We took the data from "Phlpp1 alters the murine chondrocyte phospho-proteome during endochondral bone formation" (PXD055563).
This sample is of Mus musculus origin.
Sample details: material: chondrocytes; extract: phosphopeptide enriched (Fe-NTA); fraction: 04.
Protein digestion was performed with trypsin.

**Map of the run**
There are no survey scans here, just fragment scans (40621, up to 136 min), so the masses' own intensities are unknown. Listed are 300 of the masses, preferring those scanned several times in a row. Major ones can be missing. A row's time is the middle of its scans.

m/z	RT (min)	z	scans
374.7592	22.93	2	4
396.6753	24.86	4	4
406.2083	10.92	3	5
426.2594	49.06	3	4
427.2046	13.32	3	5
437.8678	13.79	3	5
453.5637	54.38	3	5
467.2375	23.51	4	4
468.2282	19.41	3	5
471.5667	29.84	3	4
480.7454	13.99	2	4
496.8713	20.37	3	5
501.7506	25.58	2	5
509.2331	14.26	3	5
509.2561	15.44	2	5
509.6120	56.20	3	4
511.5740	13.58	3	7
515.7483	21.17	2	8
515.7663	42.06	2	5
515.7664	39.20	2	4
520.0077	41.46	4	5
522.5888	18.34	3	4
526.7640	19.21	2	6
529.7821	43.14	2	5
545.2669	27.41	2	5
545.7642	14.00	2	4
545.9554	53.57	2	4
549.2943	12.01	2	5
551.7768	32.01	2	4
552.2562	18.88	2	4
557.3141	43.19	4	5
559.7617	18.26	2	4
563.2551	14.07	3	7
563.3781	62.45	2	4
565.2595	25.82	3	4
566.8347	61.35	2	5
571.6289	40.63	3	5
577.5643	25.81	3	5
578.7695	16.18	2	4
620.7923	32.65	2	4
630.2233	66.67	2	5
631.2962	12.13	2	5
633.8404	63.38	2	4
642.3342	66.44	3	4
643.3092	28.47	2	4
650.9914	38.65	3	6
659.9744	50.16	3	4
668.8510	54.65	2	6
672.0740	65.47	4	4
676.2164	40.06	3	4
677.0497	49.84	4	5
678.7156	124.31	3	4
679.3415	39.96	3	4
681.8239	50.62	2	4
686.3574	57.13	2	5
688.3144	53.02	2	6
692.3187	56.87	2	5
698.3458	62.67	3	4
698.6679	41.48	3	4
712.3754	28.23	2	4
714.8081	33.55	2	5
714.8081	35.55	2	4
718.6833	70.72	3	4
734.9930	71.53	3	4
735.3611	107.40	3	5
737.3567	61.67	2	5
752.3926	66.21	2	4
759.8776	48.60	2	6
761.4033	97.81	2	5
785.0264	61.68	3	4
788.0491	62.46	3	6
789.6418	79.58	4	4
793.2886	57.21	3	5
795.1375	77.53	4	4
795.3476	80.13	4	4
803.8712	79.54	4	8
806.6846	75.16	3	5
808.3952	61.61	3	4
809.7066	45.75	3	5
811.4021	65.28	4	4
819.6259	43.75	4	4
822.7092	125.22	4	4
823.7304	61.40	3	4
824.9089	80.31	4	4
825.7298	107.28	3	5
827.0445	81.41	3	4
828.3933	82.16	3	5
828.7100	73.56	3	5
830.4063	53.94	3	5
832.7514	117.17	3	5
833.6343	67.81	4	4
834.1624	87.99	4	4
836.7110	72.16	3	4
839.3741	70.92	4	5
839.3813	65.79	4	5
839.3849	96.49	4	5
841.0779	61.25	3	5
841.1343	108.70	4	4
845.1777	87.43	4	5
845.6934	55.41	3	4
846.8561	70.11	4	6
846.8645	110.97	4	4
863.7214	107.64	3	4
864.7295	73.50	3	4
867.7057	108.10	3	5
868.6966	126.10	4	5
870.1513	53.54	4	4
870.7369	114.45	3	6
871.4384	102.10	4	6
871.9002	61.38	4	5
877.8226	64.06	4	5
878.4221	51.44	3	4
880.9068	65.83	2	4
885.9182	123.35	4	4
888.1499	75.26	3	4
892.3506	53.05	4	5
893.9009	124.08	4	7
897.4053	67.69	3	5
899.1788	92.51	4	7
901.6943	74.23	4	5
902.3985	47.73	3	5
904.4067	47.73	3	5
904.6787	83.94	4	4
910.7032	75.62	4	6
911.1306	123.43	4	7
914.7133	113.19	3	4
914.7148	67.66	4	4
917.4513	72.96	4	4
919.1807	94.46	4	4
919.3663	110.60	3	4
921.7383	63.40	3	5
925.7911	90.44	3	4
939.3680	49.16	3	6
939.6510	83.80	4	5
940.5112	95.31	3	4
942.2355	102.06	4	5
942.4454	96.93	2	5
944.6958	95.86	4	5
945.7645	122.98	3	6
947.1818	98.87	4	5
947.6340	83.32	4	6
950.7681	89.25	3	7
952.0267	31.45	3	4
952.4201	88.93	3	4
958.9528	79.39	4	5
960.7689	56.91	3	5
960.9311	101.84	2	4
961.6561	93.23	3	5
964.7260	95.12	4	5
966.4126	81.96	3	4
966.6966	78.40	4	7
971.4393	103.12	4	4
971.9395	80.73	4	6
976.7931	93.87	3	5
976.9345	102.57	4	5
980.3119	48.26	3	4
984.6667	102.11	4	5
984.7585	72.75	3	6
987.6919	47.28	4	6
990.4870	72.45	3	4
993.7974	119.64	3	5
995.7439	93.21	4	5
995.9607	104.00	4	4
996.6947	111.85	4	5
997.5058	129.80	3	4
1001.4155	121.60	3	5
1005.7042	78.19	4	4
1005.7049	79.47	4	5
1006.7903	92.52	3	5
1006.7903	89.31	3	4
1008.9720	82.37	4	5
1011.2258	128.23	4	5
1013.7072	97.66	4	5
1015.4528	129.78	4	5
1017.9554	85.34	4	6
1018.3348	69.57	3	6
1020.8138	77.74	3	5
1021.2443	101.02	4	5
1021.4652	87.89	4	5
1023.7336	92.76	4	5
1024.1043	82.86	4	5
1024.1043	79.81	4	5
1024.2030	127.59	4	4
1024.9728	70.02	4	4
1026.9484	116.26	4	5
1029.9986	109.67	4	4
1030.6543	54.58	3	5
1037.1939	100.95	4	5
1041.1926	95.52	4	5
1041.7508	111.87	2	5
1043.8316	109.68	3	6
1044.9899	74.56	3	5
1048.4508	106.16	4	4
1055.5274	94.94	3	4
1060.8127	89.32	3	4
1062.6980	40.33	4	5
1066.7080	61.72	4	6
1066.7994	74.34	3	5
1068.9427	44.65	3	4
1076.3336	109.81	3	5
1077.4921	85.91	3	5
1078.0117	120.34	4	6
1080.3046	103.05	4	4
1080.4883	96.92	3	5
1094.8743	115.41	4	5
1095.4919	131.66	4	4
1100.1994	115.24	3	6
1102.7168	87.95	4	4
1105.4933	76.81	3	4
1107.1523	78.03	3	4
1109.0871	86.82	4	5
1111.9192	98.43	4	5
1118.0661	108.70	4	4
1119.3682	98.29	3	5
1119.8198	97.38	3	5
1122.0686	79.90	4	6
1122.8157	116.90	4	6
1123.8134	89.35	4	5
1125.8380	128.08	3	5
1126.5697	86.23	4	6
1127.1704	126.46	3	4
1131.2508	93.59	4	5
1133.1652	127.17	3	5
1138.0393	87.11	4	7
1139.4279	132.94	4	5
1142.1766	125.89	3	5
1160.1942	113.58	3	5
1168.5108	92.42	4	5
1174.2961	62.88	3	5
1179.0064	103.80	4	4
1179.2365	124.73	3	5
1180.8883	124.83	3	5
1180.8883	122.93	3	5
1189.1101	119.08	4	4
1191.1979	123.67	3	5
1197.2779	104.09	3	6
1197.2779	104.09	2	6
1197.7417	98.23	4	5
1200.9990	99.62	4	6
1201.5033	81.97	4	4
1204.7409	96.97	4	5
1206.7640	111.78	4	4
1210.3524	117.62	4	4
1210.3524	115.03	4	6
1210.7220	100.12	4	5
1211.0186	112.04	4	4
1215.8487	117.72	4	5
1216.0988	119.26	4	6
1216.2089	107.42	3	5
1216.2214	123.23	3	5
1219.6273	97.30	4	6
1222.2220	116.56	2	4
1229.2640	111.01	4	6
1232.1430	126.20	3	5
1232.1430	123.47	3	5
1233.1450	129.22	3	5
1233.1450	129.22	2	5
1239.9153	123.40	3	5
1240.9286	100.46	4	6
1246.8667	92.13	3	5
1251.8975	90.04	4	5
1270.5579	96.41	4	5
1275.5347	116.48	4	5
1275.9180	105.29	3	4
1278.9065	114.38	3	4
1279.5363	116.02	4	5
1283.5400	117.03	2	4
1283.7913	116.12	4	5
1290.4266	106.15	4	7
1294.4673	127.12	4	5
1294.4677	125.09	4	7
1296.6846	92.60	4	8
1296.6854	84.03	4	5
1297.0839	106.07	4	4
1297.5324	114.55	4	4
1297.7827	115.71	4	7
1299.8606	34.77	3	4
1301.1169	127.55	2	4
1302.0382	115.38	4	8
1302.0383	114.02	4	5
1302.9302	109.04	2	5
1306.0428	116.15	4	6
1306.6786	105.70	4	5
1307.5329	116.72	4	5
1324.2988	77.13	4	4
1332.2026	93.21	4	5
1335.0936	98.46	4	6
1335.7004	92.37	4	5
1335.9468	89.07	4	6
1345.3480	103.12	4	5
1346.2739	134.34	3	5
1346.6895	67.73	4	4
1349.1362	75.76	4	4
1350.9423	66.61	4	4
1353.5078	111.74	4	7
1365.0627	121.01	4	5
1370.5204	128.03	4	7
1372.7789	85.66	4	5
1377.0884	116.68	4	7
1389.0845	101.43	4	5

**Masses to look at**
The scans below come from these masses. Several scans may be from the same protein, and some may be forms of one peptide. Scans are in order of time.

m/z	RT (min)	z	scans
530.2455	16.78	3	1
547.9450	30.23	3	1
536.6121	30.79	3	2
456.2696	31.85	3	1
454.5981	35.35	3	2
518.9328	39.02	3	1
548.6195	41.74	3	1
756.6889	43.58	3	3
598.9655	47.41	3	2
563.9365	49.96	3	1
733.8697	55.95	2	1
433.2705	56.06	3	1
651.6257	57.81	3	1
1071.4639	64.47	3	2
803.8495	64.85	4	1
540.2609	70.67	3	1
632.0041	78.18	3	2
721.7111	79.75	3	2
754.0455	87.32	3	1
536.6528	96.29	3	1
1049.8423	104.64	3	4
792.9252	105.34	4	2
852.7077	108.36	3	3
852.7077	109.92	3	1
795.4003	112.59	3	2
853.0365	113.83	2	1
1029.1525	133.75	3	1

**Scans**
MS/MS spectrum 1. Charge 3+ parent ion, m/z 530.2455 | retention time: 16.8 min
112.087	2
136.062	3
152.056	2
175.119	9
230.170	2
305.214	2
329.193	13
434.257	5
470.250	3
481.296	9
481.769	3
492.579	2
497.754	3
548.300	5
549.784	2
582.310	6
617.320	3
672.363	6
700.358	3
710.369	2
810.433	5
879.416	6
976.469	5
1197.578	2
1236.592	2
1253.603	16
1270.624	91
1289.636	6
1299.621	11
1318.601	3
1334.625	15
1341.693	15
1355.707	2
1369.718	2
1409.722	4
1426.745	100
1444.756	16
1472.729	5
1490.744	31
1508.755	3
Peak labels:
- 112.087: R-NH3 immonium
- 175.119: y1
- 305.214: cleaved tag
- 329.193: y3
- 434.257: b1
- 548.300: b2
- 582.310: y5-NH3
- 617.320: b3-H3PO4
- 710.369: y6-NH3
- 810.433: y7-CH4SO
Proposed peptide: (tmtpro)-ENS(ph)M(ox)QNRPGR (probable)
Source protein: Tudor domain-containing protein 3 (Tdrd3, Q91W18)

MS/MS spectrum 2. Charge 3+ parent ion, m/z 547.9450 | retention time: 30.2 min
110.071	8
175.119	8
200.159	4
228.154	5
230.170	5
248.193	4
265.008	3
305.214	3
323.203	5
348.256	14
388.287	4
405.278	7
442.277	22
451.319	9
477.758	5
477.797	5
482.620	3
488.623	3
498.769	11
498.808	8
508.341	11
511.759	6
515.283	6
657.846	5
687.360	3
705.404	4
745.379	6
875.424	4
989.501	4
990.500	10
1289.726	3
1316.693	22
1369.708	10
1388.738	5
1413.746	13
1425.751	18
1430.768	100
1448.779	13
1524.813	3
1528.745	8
Peak labels:
- 110.071: H immonium
- 305.214: cleaved tag
- 323.203: y3++
- 405.278: a1
- 451.319: y1
- 508.341: y2
- 515.283: precursor-H3PO4+++
- 745.379: b4-H3PO4
Proposed peptide: (tmtpro)-QENS(ph)PGHGK(tmtpro) (probable)
Source protein: Angiomotin-like protein 1 (Amotl1, Q9D4H4)

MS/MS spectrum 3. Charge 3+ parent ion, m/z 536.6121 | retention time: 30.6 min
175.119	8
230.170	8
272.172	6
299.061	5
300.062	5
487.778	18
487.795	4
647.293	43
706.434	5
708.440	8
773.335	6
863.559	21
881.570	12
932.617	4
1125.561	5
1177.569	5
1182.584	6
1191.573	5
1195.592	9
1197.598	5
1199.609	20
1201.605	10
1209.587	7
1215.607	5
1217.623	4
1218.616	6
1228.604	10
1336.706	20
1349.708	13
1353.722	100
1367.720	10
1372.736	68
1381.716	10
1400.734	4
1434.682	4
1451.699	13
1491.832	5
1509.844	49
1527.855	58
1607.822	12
Peak labels:
- 175.119: y1
- 647.293: y5
- 773.335: y7-H3PO4
- 863.559: b3-H3PO4
- 1201.605: b5-NH3
- 1218.616: b5
- 1607.822: precursor
Proposed peptide: (tmtpro)-K(tmtpro)GS(ph)PC(cam)QSR (probable)
Source protein: Unconventional myosin-IXa (Myo9a, Q8C170)

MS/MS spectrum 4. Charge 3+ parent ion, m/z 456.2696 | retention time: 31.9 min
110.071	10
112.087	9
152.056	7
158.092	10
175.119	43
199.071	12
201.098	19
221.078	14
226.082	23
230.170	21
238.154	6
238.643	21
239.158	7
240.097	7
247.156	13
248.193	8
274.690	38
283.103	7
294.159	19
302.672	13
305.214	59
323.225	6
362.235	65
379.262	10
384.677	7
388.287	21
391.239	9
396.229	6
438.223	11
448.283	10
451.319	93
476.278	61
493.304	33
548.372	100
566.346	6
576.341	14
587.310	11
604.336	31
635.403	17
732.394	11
Peak labels:
- 274.690: y2++
- 305.214: cleaved tag
- 362.235: b1
- 448.283: a2
- 451.319: y1
- 476.278: b2
- 548.372: y2
- 576.341: a3
- 587.310: b3-NH3
- 604.336: b3
- 635.403: y3
- 732.394: b4
Proposed peptide: (tmtpro)-GNQQSPK(tmtpro) (confident)
Source protein: Fibronectin (Fn1, P11276)

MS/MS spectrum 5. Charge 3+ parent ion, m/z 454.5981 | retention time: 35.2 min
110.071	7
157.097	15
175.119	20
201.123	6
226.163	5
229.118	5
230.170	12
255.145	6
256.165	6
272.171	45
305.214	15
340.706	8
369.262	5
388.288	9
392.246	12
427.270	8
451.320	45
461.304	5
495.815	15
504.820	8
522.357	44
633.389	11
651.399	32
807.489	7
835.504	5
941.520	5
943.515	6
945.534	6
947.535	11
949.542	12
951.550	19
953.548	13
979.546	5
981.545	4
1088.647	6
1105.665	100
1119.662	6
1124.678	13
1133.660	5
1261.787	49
Peak labels: nothing assigned
Proposed peptide: no reliable match

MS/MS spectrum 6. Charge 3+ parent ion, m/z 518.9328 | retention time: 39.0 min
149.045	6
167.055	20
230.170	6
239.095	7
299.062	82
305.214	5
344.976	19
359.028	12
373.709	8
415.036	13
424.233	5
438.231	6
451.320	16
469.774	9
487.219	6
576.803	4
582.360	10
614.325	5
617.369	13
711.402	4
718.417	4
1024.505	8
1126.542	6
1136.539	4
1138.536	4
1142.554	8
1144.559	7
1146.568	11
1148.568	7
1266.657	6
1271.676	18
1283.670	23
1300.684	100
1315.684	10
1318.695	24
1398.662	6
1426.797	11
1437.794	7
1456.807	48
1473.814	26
Peak labels:
- 305.214: cleaved tag
- 373.709: b4-H3PO4++
- 438.231: b5-H3PO4++
- 451.320: y1
- 487.219: b5++
- 582.360: y2
- 617.369: b3-H3PO4
- 711.402: y3
Proposed peptide: (tmtpro)-RSS(ph)EEMK(tmtpro) (possible); or (tmtpro)-RS(ph)SEEMK(tmtpro) (possible)
Source protein: Cytospin-A (Specc1l, Q2KN98)

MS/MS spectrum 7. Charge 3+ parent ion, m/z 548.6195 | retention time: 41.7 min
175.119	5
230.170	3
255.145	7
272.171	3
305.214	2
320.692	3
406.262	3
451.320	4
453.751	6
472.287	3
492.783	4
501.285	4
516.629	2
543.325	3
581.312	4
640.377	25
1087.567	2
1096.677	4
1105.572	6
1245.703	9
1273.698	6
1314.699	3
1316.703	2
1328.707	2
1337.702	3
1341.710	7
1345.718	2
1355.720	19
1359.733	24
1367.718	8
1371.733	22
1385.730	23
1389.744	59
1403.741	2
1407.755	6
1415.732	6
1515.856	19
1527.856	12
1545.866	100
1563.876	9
Peak labels:
- 175.119: y1
- 255.145: y2-NH3
- 272.171: y2
- 305.214: cleaved tag
- 320.692: y6++
- 406.262: b1
- 453.751: b6-H3PO4++
- 472.287: y4
- 492.783: y9++
- 543.325: y5
- 581.312: b9-H3PO4++
- 640.377: y6
Proposed peptide: (tmtpro)-TS(ph)STSRPASLPR (possible); or (tmtpro)-TSS(ph)TSRPASLPR (possible)
Source protein: Cytospin-A (Specc1l, Q2KN98)

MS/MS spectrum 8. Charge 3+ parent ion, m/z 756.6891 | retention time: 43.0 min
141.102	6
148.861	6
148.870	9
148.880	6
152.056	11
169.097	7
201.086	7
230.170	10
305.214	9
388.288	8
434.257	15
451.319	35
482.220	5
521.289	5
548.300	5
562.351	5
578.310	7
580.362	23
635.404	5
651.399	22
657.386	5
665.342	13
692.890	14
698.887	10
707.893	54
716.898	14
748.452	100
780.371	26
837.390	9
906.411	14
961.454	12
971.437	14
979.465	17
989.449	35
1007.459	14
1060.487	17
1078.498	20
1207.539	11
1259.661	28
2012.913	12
Peak labels:
- 141.102: PA-CO internal
- 169.097: PA internal
- 201.086: AE internal
- 305.214: cleaved tag
- 434.257: b1
- 451.319: y1
- 521.289: b2
- 562.351: y2-H2O
- 578.310: b3
- 580.362: y2
- 651.399: y3
- 665.342: b4
- 748.452: y4
- 780.371: b5
- 837.390: b6
- 906.411: b7-H3PO4
- 1007.459: b8-H3PO4
- 1078.498: b9-H3PO4
- 1207.539: b10-H3PO4
Proposed peptide: (tmtpro)-ESGSDGS(ph)TAESQPAEK(tmtpro) (likely); or (tmtpro)-ESGSDGSTAES(ph)QPAEK(tmtpro) (unlikely); or (tmtpro)-ESGSDGST(ph)AESQPAEK(tmtpro) (unlikely)
Source protein: Deoxynucleotidyltransferase terminal-interacting protein 2 (Dnttip2, Q8R2M2)

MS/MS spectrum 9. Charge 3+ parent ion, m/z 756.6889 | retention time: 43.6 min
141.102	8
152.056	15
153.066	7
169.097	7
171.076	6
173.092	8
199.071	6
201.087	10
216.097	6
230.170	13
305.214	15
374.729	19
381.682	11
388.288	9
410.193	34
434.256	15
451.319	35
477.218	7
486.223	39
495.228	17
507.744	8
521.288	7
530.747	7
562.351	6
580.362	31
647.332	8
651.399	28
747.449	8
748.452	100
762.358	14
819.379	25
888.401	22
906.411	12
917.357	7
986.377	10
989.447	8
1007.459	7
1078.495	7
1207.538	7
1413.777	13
Peak labels:
- 141.102: PA-CO internal
- 169.097: PA internal
- 173.092: TA internal
- 201.087: AE internal
- 216.097: SQ internal
- 305.214: cleaved tag
- 374.729: y4++
- 434.256: b1
- 451.319: y1
- 521.288: b2
- 562.351: y2-H2O
- 580.362: y2
- 647.332: b4-H3PO4
- 651.399: y3
- 748.452: y4
- 762.358: b5-H3PO4
- 819.379: b6-H3PO4
- 906.411: b7-H3PO4
- 917.357: b6
- 986.377: b7-H2O
- 1007.459: b8-H3PO4
- 1078.495: b9-H3PO4
- 1207.538: b10-H3PO4
Proposed peptide: (tmtpro)-ESGS(ph)DGSTAESQPAEK(tmtpro) (probable)
Source protein: Deoxynucleotidyltransferase terminal-interacting protein 2 (Dnttip2, Q8R2M2)

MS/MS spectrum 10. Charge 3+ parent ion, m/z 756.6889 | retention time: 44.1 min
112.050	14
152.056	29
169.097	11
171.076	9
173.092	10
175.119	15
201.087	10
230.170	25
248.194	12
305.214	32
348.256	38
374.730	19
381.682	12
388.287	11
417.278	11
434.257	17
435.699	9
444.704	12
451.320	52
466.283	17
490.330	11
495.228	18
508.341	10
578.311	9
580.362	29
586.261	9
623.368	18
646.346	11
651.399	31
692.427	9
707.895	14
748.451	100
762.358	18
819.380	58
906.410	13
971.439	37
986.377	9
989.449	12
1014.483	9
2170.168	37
The same precursor as scan 9. The peaks in common include scan 9's b1, y1, y2, y3, y4 and y4++.
Peak labels:
- 169.097: PA internal
- 173.092: TA internal
- 201.087: AE internal
- 305.214: cleaved tag
- 374.730: y4++
- 434.257: b1
- 451.320: y1
- 578.311: b3
- 580.362: y2
- 651.399: y3
- 748.451: y4
- 762.358: b5-H3PO4
- 819.380: b6-H3PO4
- 906.410: b7-H3PO4
- 986.377: b7-H2O
Proposed peptide: (tmtpro)-ESGS(ph)DGSTAESQPAEK(tmtpro) (probable)
Source protein: Deoxynucleotidyltransferase terminal-interacting protein 2 (Dnttip2, Q8R2M2)

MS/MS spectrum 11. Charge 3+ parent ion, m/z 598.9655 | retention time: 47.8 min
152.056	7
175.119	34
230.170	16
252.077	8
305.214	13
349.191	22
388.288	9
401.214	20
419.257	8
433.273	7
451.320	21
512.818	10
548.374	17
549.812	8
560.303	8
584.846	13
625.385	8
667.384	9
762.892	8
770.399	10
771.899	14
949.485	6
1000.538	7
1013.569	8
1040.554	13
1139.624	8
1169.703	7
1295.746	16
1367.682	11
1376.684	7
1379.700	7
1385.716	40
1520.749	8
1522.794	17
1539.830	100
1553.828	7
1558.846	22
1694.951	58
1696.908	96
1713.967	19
Peak labels:
- 175.119: y1
- 305.214: cleaved tag
- 349.191: y6++
- 419.257: b2
- 1000.538: b9-H3PO4
- 1522.794: b14-H3PO4
Proposed peptide: (tmtpro)-GGPGSASLS(ph)PPRGDR (unlikely); or (tmtpro)-GGPGS(ph)ASLSPPRGDR (unlikely); or (tmtpro)-GGPGSAS(ph)LSPPRGDR (unlikely)
Source protein: RNA-binding region-containing protein 3 (Rnpc3, Q3UZ01), if the peptide is right

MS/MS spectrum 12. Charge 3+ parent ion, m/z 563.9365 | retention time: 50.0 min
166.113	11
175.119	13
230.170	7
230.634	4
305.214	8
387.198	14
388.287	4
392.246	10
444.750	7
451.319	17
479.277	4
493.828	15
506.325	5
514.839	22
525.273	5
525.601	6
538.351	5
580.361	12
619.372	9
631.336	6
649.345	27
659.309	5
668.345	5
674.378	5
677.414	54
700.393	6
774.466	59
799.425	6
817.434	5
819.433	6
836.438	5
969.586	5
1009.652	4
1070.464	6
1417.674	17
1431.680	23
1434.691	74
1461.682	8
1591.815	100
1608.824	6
Peak labels:
- 166.113: y2++
- 175.119: y1
- 230.634: y3++
- 305.214: cleaved tag
- 387.198: y6++
- 392.246: b1
- 619.372: b4
- 659.309: y5-NH3
- 819.433: b6-H3PO4
Proposed peptide: (tmtpro)-SLGGMS(ph)PSEERR (probable)
Source protein: Unconventional myosin-IXa (Myo9a, Q8C170)

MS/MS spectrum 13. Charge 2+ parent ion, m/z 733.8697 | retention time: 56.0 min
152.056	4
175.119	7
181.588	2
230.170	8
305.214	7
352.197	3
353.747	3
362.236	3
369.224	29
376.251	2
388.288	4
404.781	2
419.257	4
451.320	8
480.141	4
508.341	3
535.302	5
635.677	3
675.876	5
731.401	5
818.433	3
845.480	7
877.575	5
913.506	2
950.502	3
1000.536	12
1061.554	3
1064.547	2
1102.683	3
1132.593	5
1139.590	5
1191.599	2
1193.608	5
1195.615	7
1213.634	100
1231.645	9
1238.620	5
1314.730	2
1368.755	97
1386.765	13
Peak labels:
- 175.119: y1
- 305.214: cleaved tag
- 352.197: y3-NH3
- 362.236: b1
- 369.224: y3
- 419.257: b2
- 731.401: b6
- 818.433: b7
- 913.506: b8-H2O
- 950.502: y10-H3PO4
- 1000.536: b9-H3PO4
Proposed peptide: (tmtpro)-GGPGSASLS(ph)PPR (confident)
Source protein: RNA-binding region-containing protein 3 (Rnpc3, Q3UZ01)

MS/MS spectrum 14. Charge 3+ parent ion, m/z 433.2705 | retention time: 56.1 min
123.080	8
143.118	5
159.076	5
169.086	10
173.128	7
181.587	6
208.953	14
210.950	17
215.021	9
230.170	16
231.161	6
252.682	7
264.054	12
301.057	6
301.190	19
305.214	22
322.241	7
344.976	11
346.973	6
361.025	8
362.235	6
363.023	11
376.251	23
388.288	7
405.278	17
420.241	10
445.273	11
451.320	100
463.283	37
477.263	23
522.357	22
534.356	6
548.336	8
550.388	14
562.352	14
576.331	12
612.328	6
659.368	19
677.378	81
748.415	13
Peak labels:
- 305.214: cleaved tag
- 376.251: b1
- 445.273: b2-H2O
- 451.320: y1
- 463.283: b2
- 534.356: a3
- 550.388: y2
- 562.352: b3
- 659.368: b4-H2O
- 677.378: b4
- 748.415: b5
Proposed peptide: (tmtpro)-ASVDAVK(tmtpro) (confident)
Source protein: Collagen alpha-1(VI) chain (Col6a1, Q04857)

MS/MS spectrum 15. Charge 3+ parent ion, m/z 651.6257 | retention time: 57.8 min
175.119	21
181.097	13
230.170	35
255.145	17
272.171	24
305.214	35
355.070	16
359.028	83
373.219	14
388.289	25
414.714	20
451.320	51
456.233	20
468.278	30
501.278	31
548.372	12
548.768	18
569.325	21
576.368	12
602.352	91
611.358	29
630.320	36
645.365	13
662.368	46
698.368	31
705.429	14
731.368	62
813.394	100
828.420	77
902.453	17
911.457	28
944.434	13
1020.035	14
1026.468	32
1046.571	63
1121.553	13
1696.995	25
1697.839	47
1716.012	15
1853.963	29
Peak labels:
- 175.119: y1
- 255.145: y2-NH3
- 272.171: y2
- 305.214: cleaved tag
- 373.219: y3
- 414.714: y7++
- 456.233: y8-H3PO4++
- 468.278: b1
- 501.278: y4
- 569.325: b2
- 630.320: y5
- 698.368: b3
- 731.368: y6
- 813.394: b4
- 828.420: y7
- 911.457: y8-H3PO4
- 944.434: b5
Proposed peptide: (tmtpro)-YTEDMT(ph)PTEQTPR (confident)
Source protein: Prickle-like protein 2 (Prickle2, Q80Y24)

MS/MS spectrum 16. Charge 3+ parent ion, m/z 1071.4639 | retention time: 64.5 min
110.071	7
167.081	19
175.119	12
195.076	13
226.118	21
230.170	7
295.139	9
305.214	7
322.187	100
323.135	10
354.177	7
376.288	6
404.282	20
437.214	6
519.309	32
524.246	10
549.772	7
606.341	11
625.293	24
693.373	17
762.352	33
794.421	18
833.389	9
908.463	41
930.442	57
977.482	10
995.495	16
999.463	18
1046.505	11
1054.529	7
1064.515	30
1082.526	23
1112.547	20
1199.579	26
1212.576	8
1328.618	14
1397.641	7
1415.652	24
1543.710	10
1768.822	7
Peak labels:
- 110.071: H immonium
- 175.119: y1
- 226.118: PQ internal
- 305.214: cleaved tag
- 322.187: y2
- 354.177: PQQ internal
- 376.288: a1
- 404.282: b1
- 437.214: y3
- 519.309: b2
- 524.246: y4
- 606.341: b3
- 625.293: y5
- 693.373: b4
- 762.352: y6
- 794.421: b5
- 833.389: y7
- 908.463: b6
- 930.442: y8
- 977.482: b7-H2O
- 995.495: b7
- 999.463: y9-H3PO4
- 1054.529: a8
- 1064.515: b8-H2O
- 1082.526: b8
- 1112.547: y10-H3PO4
- 1199.579: y11-H3PO4
- 1328.618: y12-H3PO4
- 1415.652: y13-H3PO4
- 1543.710: y14-H3PO4
- 1768.822: y16-H3PO4
Proposed peptide: (tmtpro)-VDSSTNSSPS(ph)PQQSESLS(ph)PAHTSDFR (probable)
Source protein: B-cell CLL/lymphoma 7 protein family member B (Bcl7b, Q921K9)

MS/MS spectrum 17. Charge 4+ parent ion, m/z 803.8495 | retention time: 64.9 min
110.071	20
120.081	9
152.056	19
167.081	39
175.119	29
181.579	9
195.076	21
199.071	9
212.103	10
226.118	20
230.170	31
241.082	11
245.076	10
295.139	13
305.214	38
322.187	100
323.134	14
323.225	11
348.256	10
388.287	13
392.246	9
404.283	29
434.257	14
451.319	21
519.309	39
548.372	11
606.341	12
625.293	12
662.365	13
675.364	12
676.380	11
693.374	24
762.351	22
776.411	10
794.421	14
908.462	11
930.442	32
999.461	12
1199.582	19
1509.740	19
Peak labels:
- 110.071: H immonium
- 120.081: F immonium
- 175.119: y1
- 226.118: PQ internal
- 305.214: cleaved tag
- 322.187: y2
- 404.283: b1
- 519.309: b2
- 606.341: b3
- 625.293: y5
- 675.364: b4-H2O
- 693.374: b4
- 762.351: y6
- 776.411: b5-H2O
- 794.421: b5
- 908.462: b6
- 930.442: y8
- 999.461: y9-H3PO4
- 1199.582: y11-H3PO4
Proposed peptide: (tmtpro)-VDSSTNSS(ph)PSPQQSESLS(ph)PAHTSDFR (possible); or (tmtpro)-VDSSTNSSPS(ph)PQQSESLS(ph)PAHTSDFR (unlikely); or (tmtpro)-VDSSTNS(ph)SPSPQQSESLS(ph)PAHTSDFR (unlikely); or (tmtpro)-VDSSTNSSPSPQQS(ph)ESLS(ph)PAHTSDFR (unlikely)
Source protein: B-cell CLL/lymphoma 7 protein family member B (Bcl7b, Q921K9)

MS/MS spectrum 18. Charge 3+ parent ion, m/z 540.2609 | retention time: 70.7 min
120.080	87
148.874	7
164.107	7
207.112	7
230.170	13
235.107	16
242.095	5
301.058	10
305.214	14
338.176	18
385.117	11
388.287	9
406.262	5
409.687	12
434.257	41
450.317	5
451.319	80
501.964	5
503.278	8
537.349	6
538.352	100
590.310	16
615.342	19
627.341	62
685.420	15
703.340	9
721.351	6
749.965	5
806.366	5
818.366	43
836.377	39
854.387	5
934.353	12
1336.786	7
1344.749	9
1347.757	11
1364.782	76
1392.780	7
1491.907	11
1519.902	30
Peak labels:
- 120.080: F immonium
- 207.112: FS-CO internal
- 235.107: FS internal
- 305.214: cleaved tag
- 406.262: a1
- 434.257: b1
- 451.319: y1
- 503.278: b2-H3PO4
- 538.352: y2
- 590.310: b3-H3PO4
- 685.420: y3
- 721.351: b4-H3PO4
- 836.377: b5-H3PO4
- 934.353: b5
Proposed peptide: (tmtpro)-ES(ph)SMDFSK(tmtpro) (possible); or (tmtpro)-ESS(ph)MDFSK(tmtpro) (possible)
Source protein: Unconventional myosin-IXa (Myo9a, Q8C170)

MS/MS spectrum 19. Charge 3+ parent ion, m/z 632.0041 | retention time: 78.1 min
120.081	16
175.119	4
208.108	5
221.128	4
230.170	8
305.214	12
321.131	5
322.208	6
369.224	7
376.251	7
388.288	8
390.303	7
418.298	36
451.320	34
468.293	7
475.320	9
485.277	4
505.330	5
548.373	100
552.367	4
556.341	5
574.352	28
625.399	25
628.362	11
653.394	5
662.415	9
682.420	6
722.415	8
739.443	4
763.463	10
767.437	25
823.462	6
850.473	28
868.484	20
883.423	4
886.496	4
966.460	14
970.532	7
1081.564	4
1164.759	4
Peak labels:
- 120.081: F immonium
- 305.214: cleaved tag
- 390.303: a1
- 418.298: b1
- 451.320: y1
- 505.330: b2
- 548.373: y2
- 574.352: b3-H3PO4
- 662.415: y3
- 763.463: y4
- 883.423: b5
- 886.496: b6-H3PO4
- 966.460: b6-H2O
Proposed peptide: (tmtpro)-ISS(ph)PNTFTNPK(tmtpro) (confident)
Source protein: Unconventional myosin-IXa (Myo9a, Q8C170)

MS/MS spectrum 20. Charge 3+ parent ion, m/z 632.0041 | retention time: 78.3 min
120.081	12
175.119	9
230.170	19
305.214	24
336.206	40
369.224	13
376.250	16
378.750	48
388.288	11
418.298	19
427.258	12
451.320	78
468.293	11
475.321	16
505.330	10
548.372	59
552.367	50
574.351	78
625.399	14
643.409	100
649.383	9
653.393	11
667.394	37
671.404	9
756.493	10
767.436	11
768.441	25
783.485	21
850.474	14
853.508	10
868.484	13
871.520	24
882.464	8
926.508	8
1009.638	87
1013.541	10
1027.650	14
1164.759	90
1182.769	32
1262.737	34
Same precursor as scan 19 and at about the same time. Recurring here: that scan's b1, b2, y1 and y2.
Peak labels:
- 120.081: F immonium
- 305.214: cleaved tag
- 418.298: b1
- 451.320: y1
- 505.330: b2
- 548.372: y2
- 574.351: b3-H3PO4
- 671.404: b4-H3PO4
Proposed peptide: (tmtpro)-ISS(ph)PNTFTNPK(tmtpro) (probable)
Source protein: Unconventional myosin-IXa (Myo9a, Q8C170)

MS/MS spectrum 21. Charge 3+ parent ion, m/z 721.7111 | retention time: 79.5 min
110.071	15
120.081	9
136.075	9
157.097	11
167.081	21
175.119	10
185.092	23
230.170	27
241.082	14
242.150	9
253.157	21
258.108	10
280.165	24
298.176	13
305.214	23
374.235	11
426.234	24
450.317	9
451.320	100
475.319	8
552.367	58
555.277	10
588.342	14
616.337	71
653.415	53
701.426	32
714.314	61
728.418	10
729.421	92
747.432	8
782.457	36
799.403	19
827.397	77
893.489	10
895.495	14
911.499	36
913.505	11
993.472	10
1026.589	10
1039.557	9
Peak labels:
- 157.097: PS-CO internal
- 167.081: PS-H2O internal
- 185.092: PS internal
- 242.150: QL internal
- 258.108: QE internal
- 280.165: LPS-H2O internal
- 298.176: LPS internal
- 305.214: cleaved tag
- 426.234: QLPS internal
- 451.320: y1
- 552.367: y2
- 555.277: PSLQE internal
- 616.337: b4-H3PO4
- 653.415: y3
- 714.314: b4
- 729.421: b5-H3PO4
- 782.457: y4
- 799.403: a5
- 827.397: b5
- 893.489: y5-H2O
- 911.499: y5
- 913.505: b7-H3PO4
- 993.472: b7-H2O
- 1026.589: b8-H3PO4
- 1039.557: y6
Proposed peptide: (tmtpro)-S(ph)GGQLPSLQEETTK(tmtpro) (confident)
Source protein: Family with sequence similarity 171, member A1 (Fam171a1, A2ATK9)

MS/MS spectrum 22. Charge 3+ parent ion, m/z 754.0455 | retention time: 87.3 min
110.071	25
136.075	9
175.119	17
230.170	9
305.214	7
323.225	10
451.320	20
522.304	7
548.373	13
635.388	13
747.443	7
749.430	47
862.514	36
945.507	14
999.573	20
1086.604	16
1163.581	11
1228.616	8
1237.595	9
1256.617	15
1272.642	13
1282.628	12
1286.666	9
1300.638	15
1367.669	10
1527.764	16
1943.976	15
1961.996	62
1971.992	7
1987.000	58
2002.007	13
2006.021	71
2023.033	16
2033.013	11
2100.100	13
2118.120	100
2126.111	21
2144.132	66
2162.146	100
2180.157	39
Peak labels:
- 110.071: H immonium
- 175.119: y1
- 305.214: cleaved tag
- 522.304: y4
- 635.388: y5
- 749.430: y6
- 862.514: y7
- 945.507: b6-H3PO4
- 999.573: y8
- 1086.604: y9
- 1163.581: b8-H3PO4
- 1286.666: y11-H3PO4
- 1300.638: b9-H3PO4
- 1527.764: b11-H3PO4
Proposed peptide: (tmtpro)-RDQATS(ph)MSHINLLFSR (probable); or (tmtpro)-RDQAT(ph)SMSHINLLFSR (unlikely)
Source protein: Family with sequence similarity 171, member A1 (Fam171a1, A2ATK9)

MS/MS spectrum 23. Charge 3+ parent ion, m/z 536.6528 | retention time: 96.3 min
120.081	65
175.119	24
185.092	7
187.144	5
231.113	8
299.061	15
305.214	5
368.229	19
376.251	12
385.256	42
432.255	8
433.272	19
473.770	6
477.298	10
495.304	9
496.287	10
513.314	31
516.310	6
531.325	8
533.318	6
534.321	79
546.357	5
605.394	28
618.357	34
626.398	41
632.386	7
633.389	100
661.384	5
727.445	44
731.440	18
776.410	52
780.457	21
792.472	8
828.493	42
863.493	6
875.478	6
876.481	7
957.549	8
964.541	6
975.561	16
Peak labels:
- 120.081: F immonium
- 175.119: y1
- 305.214: cleaved tag
- 368.229: y3-NH3
- 376.251: b1
- 385.256: y3
- 477.298: b2
- 495.304: y4-H2O
- 496.287: y4-NH3
- 513.314: y4
- 516.310: b3-H2O
- 534.321: b3
- 605.394: a4
- 626.398: y5
- 633.389: b4
- 727.445: y6
- 780.457: b5
- 828.493: y7
- 863.493: b6-H2O
- 957.549: y8-H2O
- 964.541: b7-H2O
- 975.561: y8
Proposed peptide: (tmtpro)-ATGVFTTLQPLR (confident)
Source protein: Fibronectin (Fn1, P11276)

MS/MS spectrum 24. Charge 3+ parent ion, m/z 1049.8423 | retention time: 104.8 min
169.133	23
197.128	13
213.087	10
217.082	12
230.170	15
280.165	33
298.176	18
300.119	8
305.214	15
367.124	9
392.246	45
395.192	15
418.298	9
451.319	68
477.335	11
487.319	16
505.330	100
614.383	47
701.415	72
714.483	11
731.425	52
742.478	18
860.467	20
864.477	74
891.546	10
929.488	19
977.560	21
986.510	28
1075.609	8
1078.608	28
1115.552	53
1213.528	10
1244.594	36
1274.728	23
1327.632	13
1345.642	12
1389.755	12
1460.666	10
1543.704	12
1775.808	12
Peak labels:
- 169.133: PV-CO internal
- 197.128: PV internal
- 213.087: DP internal
- 217.082: TD internal
- 280.165: PVT-H2O internal
- 298.176: PVT internal
- 305.214: cleaved tag
- 392.246: b1
- 451.319: y1
- 477.335: a2
- 487.319: b2-H2O
- 505.330: b2
- 614.383: y2
- 701.415: y3
- 731.425: b4
- 860.467: b5
- 864.477: y4
- 929.488: b6-H3PO4
- 977.560: y5
- 986.510: b7-H3PO4
- 1078.608: y6
- 1115.552: b8-H3PO4
- 1213.528: b8
- 1244.594: b9-H3PO4
- 1274.728: y8
- 1345.642: b10-H3PO4
- 1389.755: y9
- 1460.666: b11-H3PO4
- 1775.808: b14-H3PO4
Proposed peptide: (tmtpro)-SLPEES(ph)GEETDTVDPVTLYSYK(tmtpro) (confident)
Source protein: Inter-alpha-trypsin inhibitor heavy chain H2 (Itih2, Q61703)

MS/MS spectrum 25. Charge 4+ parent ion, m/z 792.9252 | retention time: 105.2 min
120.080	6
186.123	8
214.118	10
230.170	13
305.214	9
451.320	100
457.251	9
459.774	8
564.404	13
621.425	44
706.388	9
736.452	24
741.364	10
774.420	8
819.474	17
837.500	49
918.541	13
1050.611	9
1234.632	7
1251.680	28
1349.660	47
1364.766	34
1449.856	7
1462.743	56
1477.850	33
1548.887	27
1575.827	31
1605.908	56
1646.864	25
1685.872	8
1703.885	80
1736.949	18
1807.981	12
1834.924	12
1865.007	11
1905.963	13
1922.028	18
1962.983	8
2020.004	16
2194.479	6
Peak labels:
- 186.123: VN-CO internal
- 214.118: VN internal
- 305.214: cleaved tag
- 451.320: y1
- 459.774: b2++
- 564.404: y2
- 621.425: y3
- 736.452: y4
- 837.500: y5
- 1050.611: y7
- 1234.632: b5
- 1251.680: b6-H3PO4
- 1349.660: b6
- 1364.766: b7-H3PO4
- 1462.743: b7
- 1477.850: b8-H3PO4
- 1548.887: b9-H3PO4
- 1575.827: b8
- 1605.908: b10-H3PO4
- 1646.864: b9
- 1685.872: b10-H2O
- 1703.885: b10
- 1736.949: b11-H3PO4
- 1807.981: b12-H3PO4
- 1834.924: b11
- 1865.007: b13-H3PO4
- 1905.963: b12
- 1922.028: b14-H3PO4
- 1962.983: b13
- 2020.004: b14
Proposed peptide: (tmtpro)-T(ph)K(tmtpro)SNDDLLAGMAGGVNVTN(deam)GIK(tmtpro) (probable)
Source protein: Cytospin-A (Specc1l, Q2KN98)

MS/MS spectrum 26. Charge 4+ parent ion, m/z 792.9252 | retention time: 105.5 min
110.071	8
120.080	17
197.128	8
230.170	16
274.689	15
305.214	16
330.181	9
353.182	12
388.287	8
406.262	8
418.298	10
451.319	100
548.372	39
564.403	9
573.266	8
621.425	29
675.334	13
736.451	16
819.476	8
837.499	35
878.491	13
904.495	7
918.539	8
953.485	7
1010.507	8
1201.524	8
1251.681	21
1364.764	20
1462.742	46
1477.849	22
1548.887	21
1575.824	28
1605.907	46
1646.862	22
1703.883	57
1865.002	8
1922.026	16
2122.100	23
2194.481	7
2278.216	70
The same precursor as scan 25 and at about the same time. The peaks in common include that scan's b8, b9, b10, y1, y2, y3, y4 and y5.
Peak labels:
- 305.214: cleaved tag
- 451.319: y1
- 564.403: y2
- 621.425: y3
- 675.334: b6++
- 736.451: y4
- 837.499: y5
- 904.495: b12-H3PO4++
- 953.485: b12++
- 1010.507: b14++
- 1251.681: b6-H3PO4
- 1364.764: b7-H3PO4
- 1462.742: b7
- 1477.849: b8-H3PO4
- 1548.887: b9-H3PO4
- 1575.824: b8
- 1605.907: b10-H3PO4
- 1646.862: b9
- 1703.883: b10
- 1865.002: b13-H3PO4
- 1922.026: b14-H3PO4
Proposed peptide: (tmtpro)-T(ph)K(tmtpro)SNDDLLAGMAGGVNVTN(deam)GIK(tmtpro) (probable)
Source protein: Cytospin-A (Specc1l, Q2KN98)

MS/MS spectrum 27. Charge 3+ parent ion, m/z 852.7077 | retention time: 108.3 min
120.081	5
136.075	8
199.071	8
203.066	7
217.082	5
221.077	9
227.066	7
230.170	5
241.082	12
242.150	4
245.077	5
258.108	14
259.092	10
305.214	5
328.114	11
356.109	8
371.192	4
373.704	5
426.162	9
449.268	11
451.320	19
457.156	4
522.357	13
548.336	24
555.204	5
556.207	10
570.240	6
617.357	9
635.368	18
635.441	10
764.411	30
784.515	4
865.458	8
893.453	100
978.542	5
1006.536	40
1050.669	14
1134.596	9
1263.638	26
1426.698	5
Peak labels:
- 136.075: Y immonium
- 199.071: SE-H2O internal
- 203.066: y2-H2O
- 217.082: SE internal
- 221.077: y2
- 227.066: DE-H2O internal
- 241.082: EE-H2O internal
- 242.150: IQ internal
- 245.077: DE internal
- 258.108: QE internal
- 259.092: EE internal
- 305.214: cleaved tag
- 371.192: EIQ internal
- 449.268: b2
- 548.336: b3
- 617.357: b4-H2O
- 635.368: b4
- 764.411: b5
- 865.458: a6
- 893.453: b6
- 978.542: a7
- 1006.536: b7
- 1134.596: b8
- 1263.638: b9
- 1426.698: b10
Proposed peptide: (tmtpro)-GSVSEEIQEYLIT(ph)DEEEDS (probable)
Source protein: Cytoplasmic tRNA 2-thiolation protein 2 (Ctu2, Q3U308)

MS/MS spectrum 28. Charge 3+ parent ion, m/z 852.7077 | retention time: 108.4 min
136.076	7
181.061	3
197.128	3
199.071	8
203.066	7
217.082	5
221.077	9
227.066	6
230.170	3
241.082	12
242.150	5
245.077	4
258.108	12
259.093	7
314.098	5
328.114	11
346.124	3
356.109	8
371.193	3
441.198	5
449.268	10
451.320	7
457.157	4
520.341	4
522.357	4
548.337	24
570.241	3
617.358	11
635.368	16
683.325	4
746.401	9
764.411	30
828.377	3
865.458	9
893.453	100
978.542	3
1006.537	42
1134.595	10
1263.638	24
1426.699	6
Same precursor as scan 27 and at about the same time. Recurring here: scan 27's b4, b5, b6, b7, b8, b9, b10 and y2.
Peak labels:
- 136.076: Y immonium
- 199.071: SE-H2O internal
- 203.066: y2-H2O
- 217.082: SE internal
- 221.077: y2
- 227.066: DE-H2O internal
- 241.082: EE-H2O internal
- 242.150: IQ internal
- 245.077: DE internal
- 258.108: QE internal
- 259.093: EE internal
- 328.114: SEE-H2O internal
- 346.124: SEE internal
- 371.193: EIQ internal
- 449.268: b2
- 520.341: a3
- 548.337: b3
- 617.358: b4-H2O
- 635.368: b4
- 746.401: b5-H2O
- 764.411: b5
- 865.458: a6
- 893.453: b6
- 978.542: a7
- 1006.537: b7
- 1134.595: b8
- 1263.638: b9
- 1426.699: b10
Proposed peptide: (tmtpro)-GSVSEEIQEYLIT(ph)DEEEDS (probable)
Source protein: Cytoplasmic tRNA 2-thiolation protein 2 (Ctu2, Q3U308)

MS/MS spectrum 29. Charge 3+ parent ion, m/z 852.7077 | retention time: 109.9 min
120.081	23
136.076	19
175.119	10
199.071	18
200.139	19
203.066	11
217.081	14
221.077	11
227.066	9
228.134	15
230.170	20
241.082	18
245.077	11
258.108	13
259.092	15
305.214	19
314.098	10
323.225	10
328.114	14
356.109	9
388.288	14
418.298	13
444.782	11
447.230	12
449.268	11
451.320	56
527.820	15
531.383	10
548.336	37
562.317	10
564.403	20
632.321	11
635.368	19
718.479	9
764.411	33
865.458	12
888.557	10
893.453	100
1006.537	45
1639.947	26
The same precursor as scan 27, but 2 min later. A modification may sit on another residue here, which would move the fragments between the two sites. Shared peaks include that scan's b2, b3, b4, b5, b6, b7 and y2.
Peak labels:
- 136.076: Y immonium
- 203.066: y2-H2O
- 221.077: y2
- 305.214: cleaved tag
- 449.268: b2
- 548.336: b3
- 635.368: b4
- 764.411: b5
- 865.458: a6
- 893.453: b6
- 1006.537: b7
Proposed peptide: (tmtpro)-GSVSEEIQEY(ph)LITDEEEDS (possible); or (tmtpro)-GSVSEEIQEYLIT(ph)DEEEDS (unlikely)
Source protein: Cytoplasmic tRNA 2-thiolation protein 2 (Ctu2, Q3U308)

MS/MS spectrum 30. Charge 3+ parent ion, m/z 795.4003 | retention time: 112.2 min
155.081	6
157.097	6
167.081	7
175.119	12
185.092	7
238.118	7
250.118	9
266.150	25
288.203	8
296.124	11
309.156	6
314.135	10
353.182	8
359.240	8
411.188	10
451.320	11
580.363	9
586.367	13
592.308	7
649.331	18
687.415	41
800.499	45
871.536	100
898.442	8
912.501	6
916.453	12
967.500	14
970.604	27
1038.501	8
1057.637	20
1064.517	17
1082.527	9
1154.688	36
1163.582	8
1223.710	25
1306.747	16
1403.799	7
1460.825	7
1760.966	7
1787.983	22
Peak labels:
- 155.081: PG internal
- 157.097: SP-CO internal
- 167.081: SP-H2O internal
- 175.119: y1
- 185.092: SP internal
- 266.150: PPA internal
- 288.203: y2
- 296.124: b3-H2O
- 314.135: b3
- 353.182: SPPA internal
- 359.240: y3
- 411.188: b4
- 586.367: y5
- 687.415: y6
- 800.499: y7
- 871.536: y8
- 970.604: y9
- 1057.637: y10
- 1154.688: y11
- 1223.710: y12-H3PO4
Proposed peptide: (ac)-SSPPAPGTAGPTS(ph)PSVALTNLALR (probable)
Source protein: Serine and arginine-rich splicing factor 11 (Srsf11, E9Q6E5)

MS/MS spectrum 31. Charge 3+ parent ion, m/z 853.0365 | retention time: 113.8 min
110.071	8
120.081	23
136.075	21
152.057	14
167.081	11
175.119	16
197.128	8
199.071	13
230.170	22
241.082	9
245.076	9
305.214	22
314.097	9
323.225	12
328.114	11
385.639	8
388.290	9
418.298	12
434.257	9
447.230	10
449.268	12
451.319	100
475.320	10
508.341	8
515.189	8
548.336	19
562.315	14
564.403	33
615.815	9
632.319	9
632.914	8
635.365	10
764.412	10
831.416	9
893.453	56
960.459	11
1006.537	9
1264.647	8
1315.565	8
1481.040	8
Peak labels:
- 136.075: Y immonium
- 305.214: cleaved tag
- 449.268: b2
- 548.336: b3
- 635.365: b4
- 764.412: b5
- 893.453: b6
- 1006.537: b7
Proposed peptide: (tmtpro)-GSVSEEIQEY(ph)LITDEEEDS at M+1 (unlikely); or (tmtpro)-GSVSEEIQ(deam)EY(ph)LITDEEEDS (unlikely); or (tmtpro)-GSVSEEIQEYLIT(ph)DEEEDS at M+1 (unlikely)
Source protein: Cytoplasmic tRNA 2-thiolation protein 2 (Ctu2, Q3U308), if the peptide is right

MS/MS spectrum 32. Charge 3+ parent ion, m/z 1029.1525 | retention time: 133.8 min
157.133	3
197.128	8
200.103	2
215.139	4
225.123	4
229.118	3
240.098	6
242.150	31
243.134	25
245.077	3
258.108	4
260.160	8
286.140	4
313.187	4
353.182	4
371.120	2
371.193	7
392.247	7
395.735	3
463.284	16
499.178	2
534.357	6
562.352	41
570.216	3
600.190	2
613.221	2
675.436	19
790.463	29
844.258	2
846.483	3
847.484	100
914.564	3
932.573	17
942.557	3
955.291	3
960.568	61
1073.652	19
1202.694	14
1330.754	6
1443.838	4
Peak labels:
- 200.103: QA internal
- 229.118: LD internal
- 240.098: EQ-H2O internal
- 242.150: y2-H2O
- 243.134: y2-NH3
- 245.077: ED internal
- 258.108: EQ internal
- 260.160: y2
- 286.140: LDG internal
- 313.187: QAL internal
- 353.182: LEQ-H2O internal
- 371.193: LEQ internal
- 392.247: b1
- 463.284: b2
- 534.357: a3
- 562.352: b3
- 675.436: b4
- 790.463: b5
- 847.484: b6
- 932.573: a7
- 942.557: b7-H2O
- 960.568: b7
- 1073.652: b8
- 1202.694: b9
- 1330.754: b10
- 1443.838: b11
Proposed peptide: (tmtpro)-SAVLDGILEQLEDEDNS(ph)DGEQALQL (confident)
Source protein: Probable RNA-binding protein 19 (Rbm19, Q8R3C6)

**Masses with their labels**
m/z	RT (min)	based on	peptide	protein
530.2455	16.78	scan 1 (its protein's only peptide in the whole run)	(tmtpro)-ENS(ph)M(ox)QNRPGR	Tdrd3 (rests on one peptide)
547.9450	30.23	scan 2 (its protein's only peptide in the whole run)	(tmtpro)-QENS(ph)PGHGK(tmtpro)	Amotl1 (rests on one peptide)
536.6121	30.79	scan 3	(tmtpro)-K(tmtpro)GS(ph)PC(cam)QSR	Myo9a
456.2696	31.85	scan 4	(tmtpro)-GNQQSPK(tmtpro)	Fn1
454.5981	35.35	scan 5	unassigned	-
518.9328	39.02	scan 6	(tmtpro)-RSS(ph)EEMK(tmtpro) (site uncertain)	Specc1l
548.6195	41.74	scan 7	(tmtpro)-TS(ph)STSRPASLPR (site uncertain)	Specc1l
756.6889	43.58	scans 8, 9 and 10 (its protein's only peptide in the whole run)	(tmtpro)-ESGS(ph)DGSTAESQPAEK(tmtpro)	Dnttip2 (rests on one peptide)
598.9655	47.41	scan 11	(tmtpro)-GGPGSASLS(ph)PPRGDR (only a guess)	Rnpc3, if the peptide is right
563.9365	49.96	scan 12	(tmtpro)-SLGGMS(ph)PSEERR	Myo9a
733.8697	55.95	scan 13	(tmtpro)-GGPGSASLS(ph)PPR	Rnpc3
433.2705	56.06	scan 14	(tmtpro)-ASVDAVK(tmtpro)	Col6a1
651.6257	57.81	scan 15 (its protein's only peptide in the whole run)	(tmtpro)-YTEDMT(ph)PTEQTPR	Prickle2 (rests on one peptide)
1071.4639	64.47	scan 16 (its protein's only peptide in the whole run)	(tmtpro)-VDSSTNSSPS(ph)PQQSESLS(ph)PAHTSDFR	Bcl7b (rests on one peptide)
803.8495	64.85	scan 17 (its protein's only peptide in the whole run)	(tmtpro)-VDSSTNSS(ph)PSPQQSESLS(ph)PAHTSDFR (site uncertain)	Bcl7b (rests on one peptide)
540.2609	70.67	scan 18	(tmtpro)-ES(ph)SMDFSK(tmtpro) (site uncertain)	Myo9a
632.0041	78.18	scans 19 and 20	(tmtpro)-ISS(ph)PNTFTNPK(tmtpro)	Myo9a
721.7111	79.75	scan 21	(tmtpro)-S(ph)GGQLPSLQEETTK(tmtpro)	Fam171a1
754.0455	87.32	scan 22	(tmtpro)-RDQATS(ph)MSHINLLFSR (site uncertain)	Fam171a1
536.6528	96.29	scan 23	(tmtpro)-ATGVFTTLQPLR	Fn1
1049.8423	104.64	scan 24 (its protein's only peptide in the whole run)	(tmtpro)-SLPEES(ph)GEETDTVDPVTLYSYK(tmtpro)	Itih2 (rests on one peptide)
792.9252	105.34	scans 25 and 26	(tmtpro)-T(ph)K(tmtpro)SNDDLLAGMAGGVNVTN(deam)GIK(tmtpro)	Specc1l
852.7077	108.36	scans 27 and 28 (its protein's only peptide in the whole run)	(tmtpro)-GSVSEEIQEYLIT(ph)DEEEDS	Ctu2 (rests on one peptide)
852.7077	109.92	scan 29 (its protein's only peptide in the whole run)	(tmtpro)-GSVSEEIQEY(ph)LITDEEEDS (site uncertain)	Ctu2 (rests on one peptide)
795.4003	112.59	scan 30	(ac)-SSPPAPGTAGPTS(ph)PSVALTNLALR	Srsf11
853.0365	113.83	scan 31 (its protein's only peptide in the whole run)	(tmtpro)-GSVSEEIQEY(ph)LITDEEEDS at M+1 (only a guess)	Ctu2, if the peptide is right (rests on one peptide)
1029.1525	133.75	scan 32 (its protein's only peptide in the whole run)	(tmtpro)-SAVLDGILEQLEDEDNS(ph)DGEQALQL	Rbm19 (rests on one peptide)

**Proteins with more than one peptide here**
- Scans 3, 12, 18, 19 and 20: 4 peptides of Unconventional myosin-IXa (Myo9a, Q8C170). These scans cover residues 1222-1229, 1295-1306, 1357-1367 and 1618-1625 of its 2542 residues.
- Scans 4 and 23: 2 peptides of Fibronectin (Fn1, P11276). These scans cover residues 1070-1088 of its 2477 residues.
- Scans 6, 7, 25 and 26: 3 peptides of Cytospin-A (Specc1l, Q2KN98). These scans cover residues 52-73, 921-932 and 947-953 of its 1118 residues.
- Scans 21 and 22: 2 peptides of Family with sequence similarity 171, member A1 (Fam171a1, A2ATK9). These scans cover residues 353-368 and 824-837 of its 892 residues.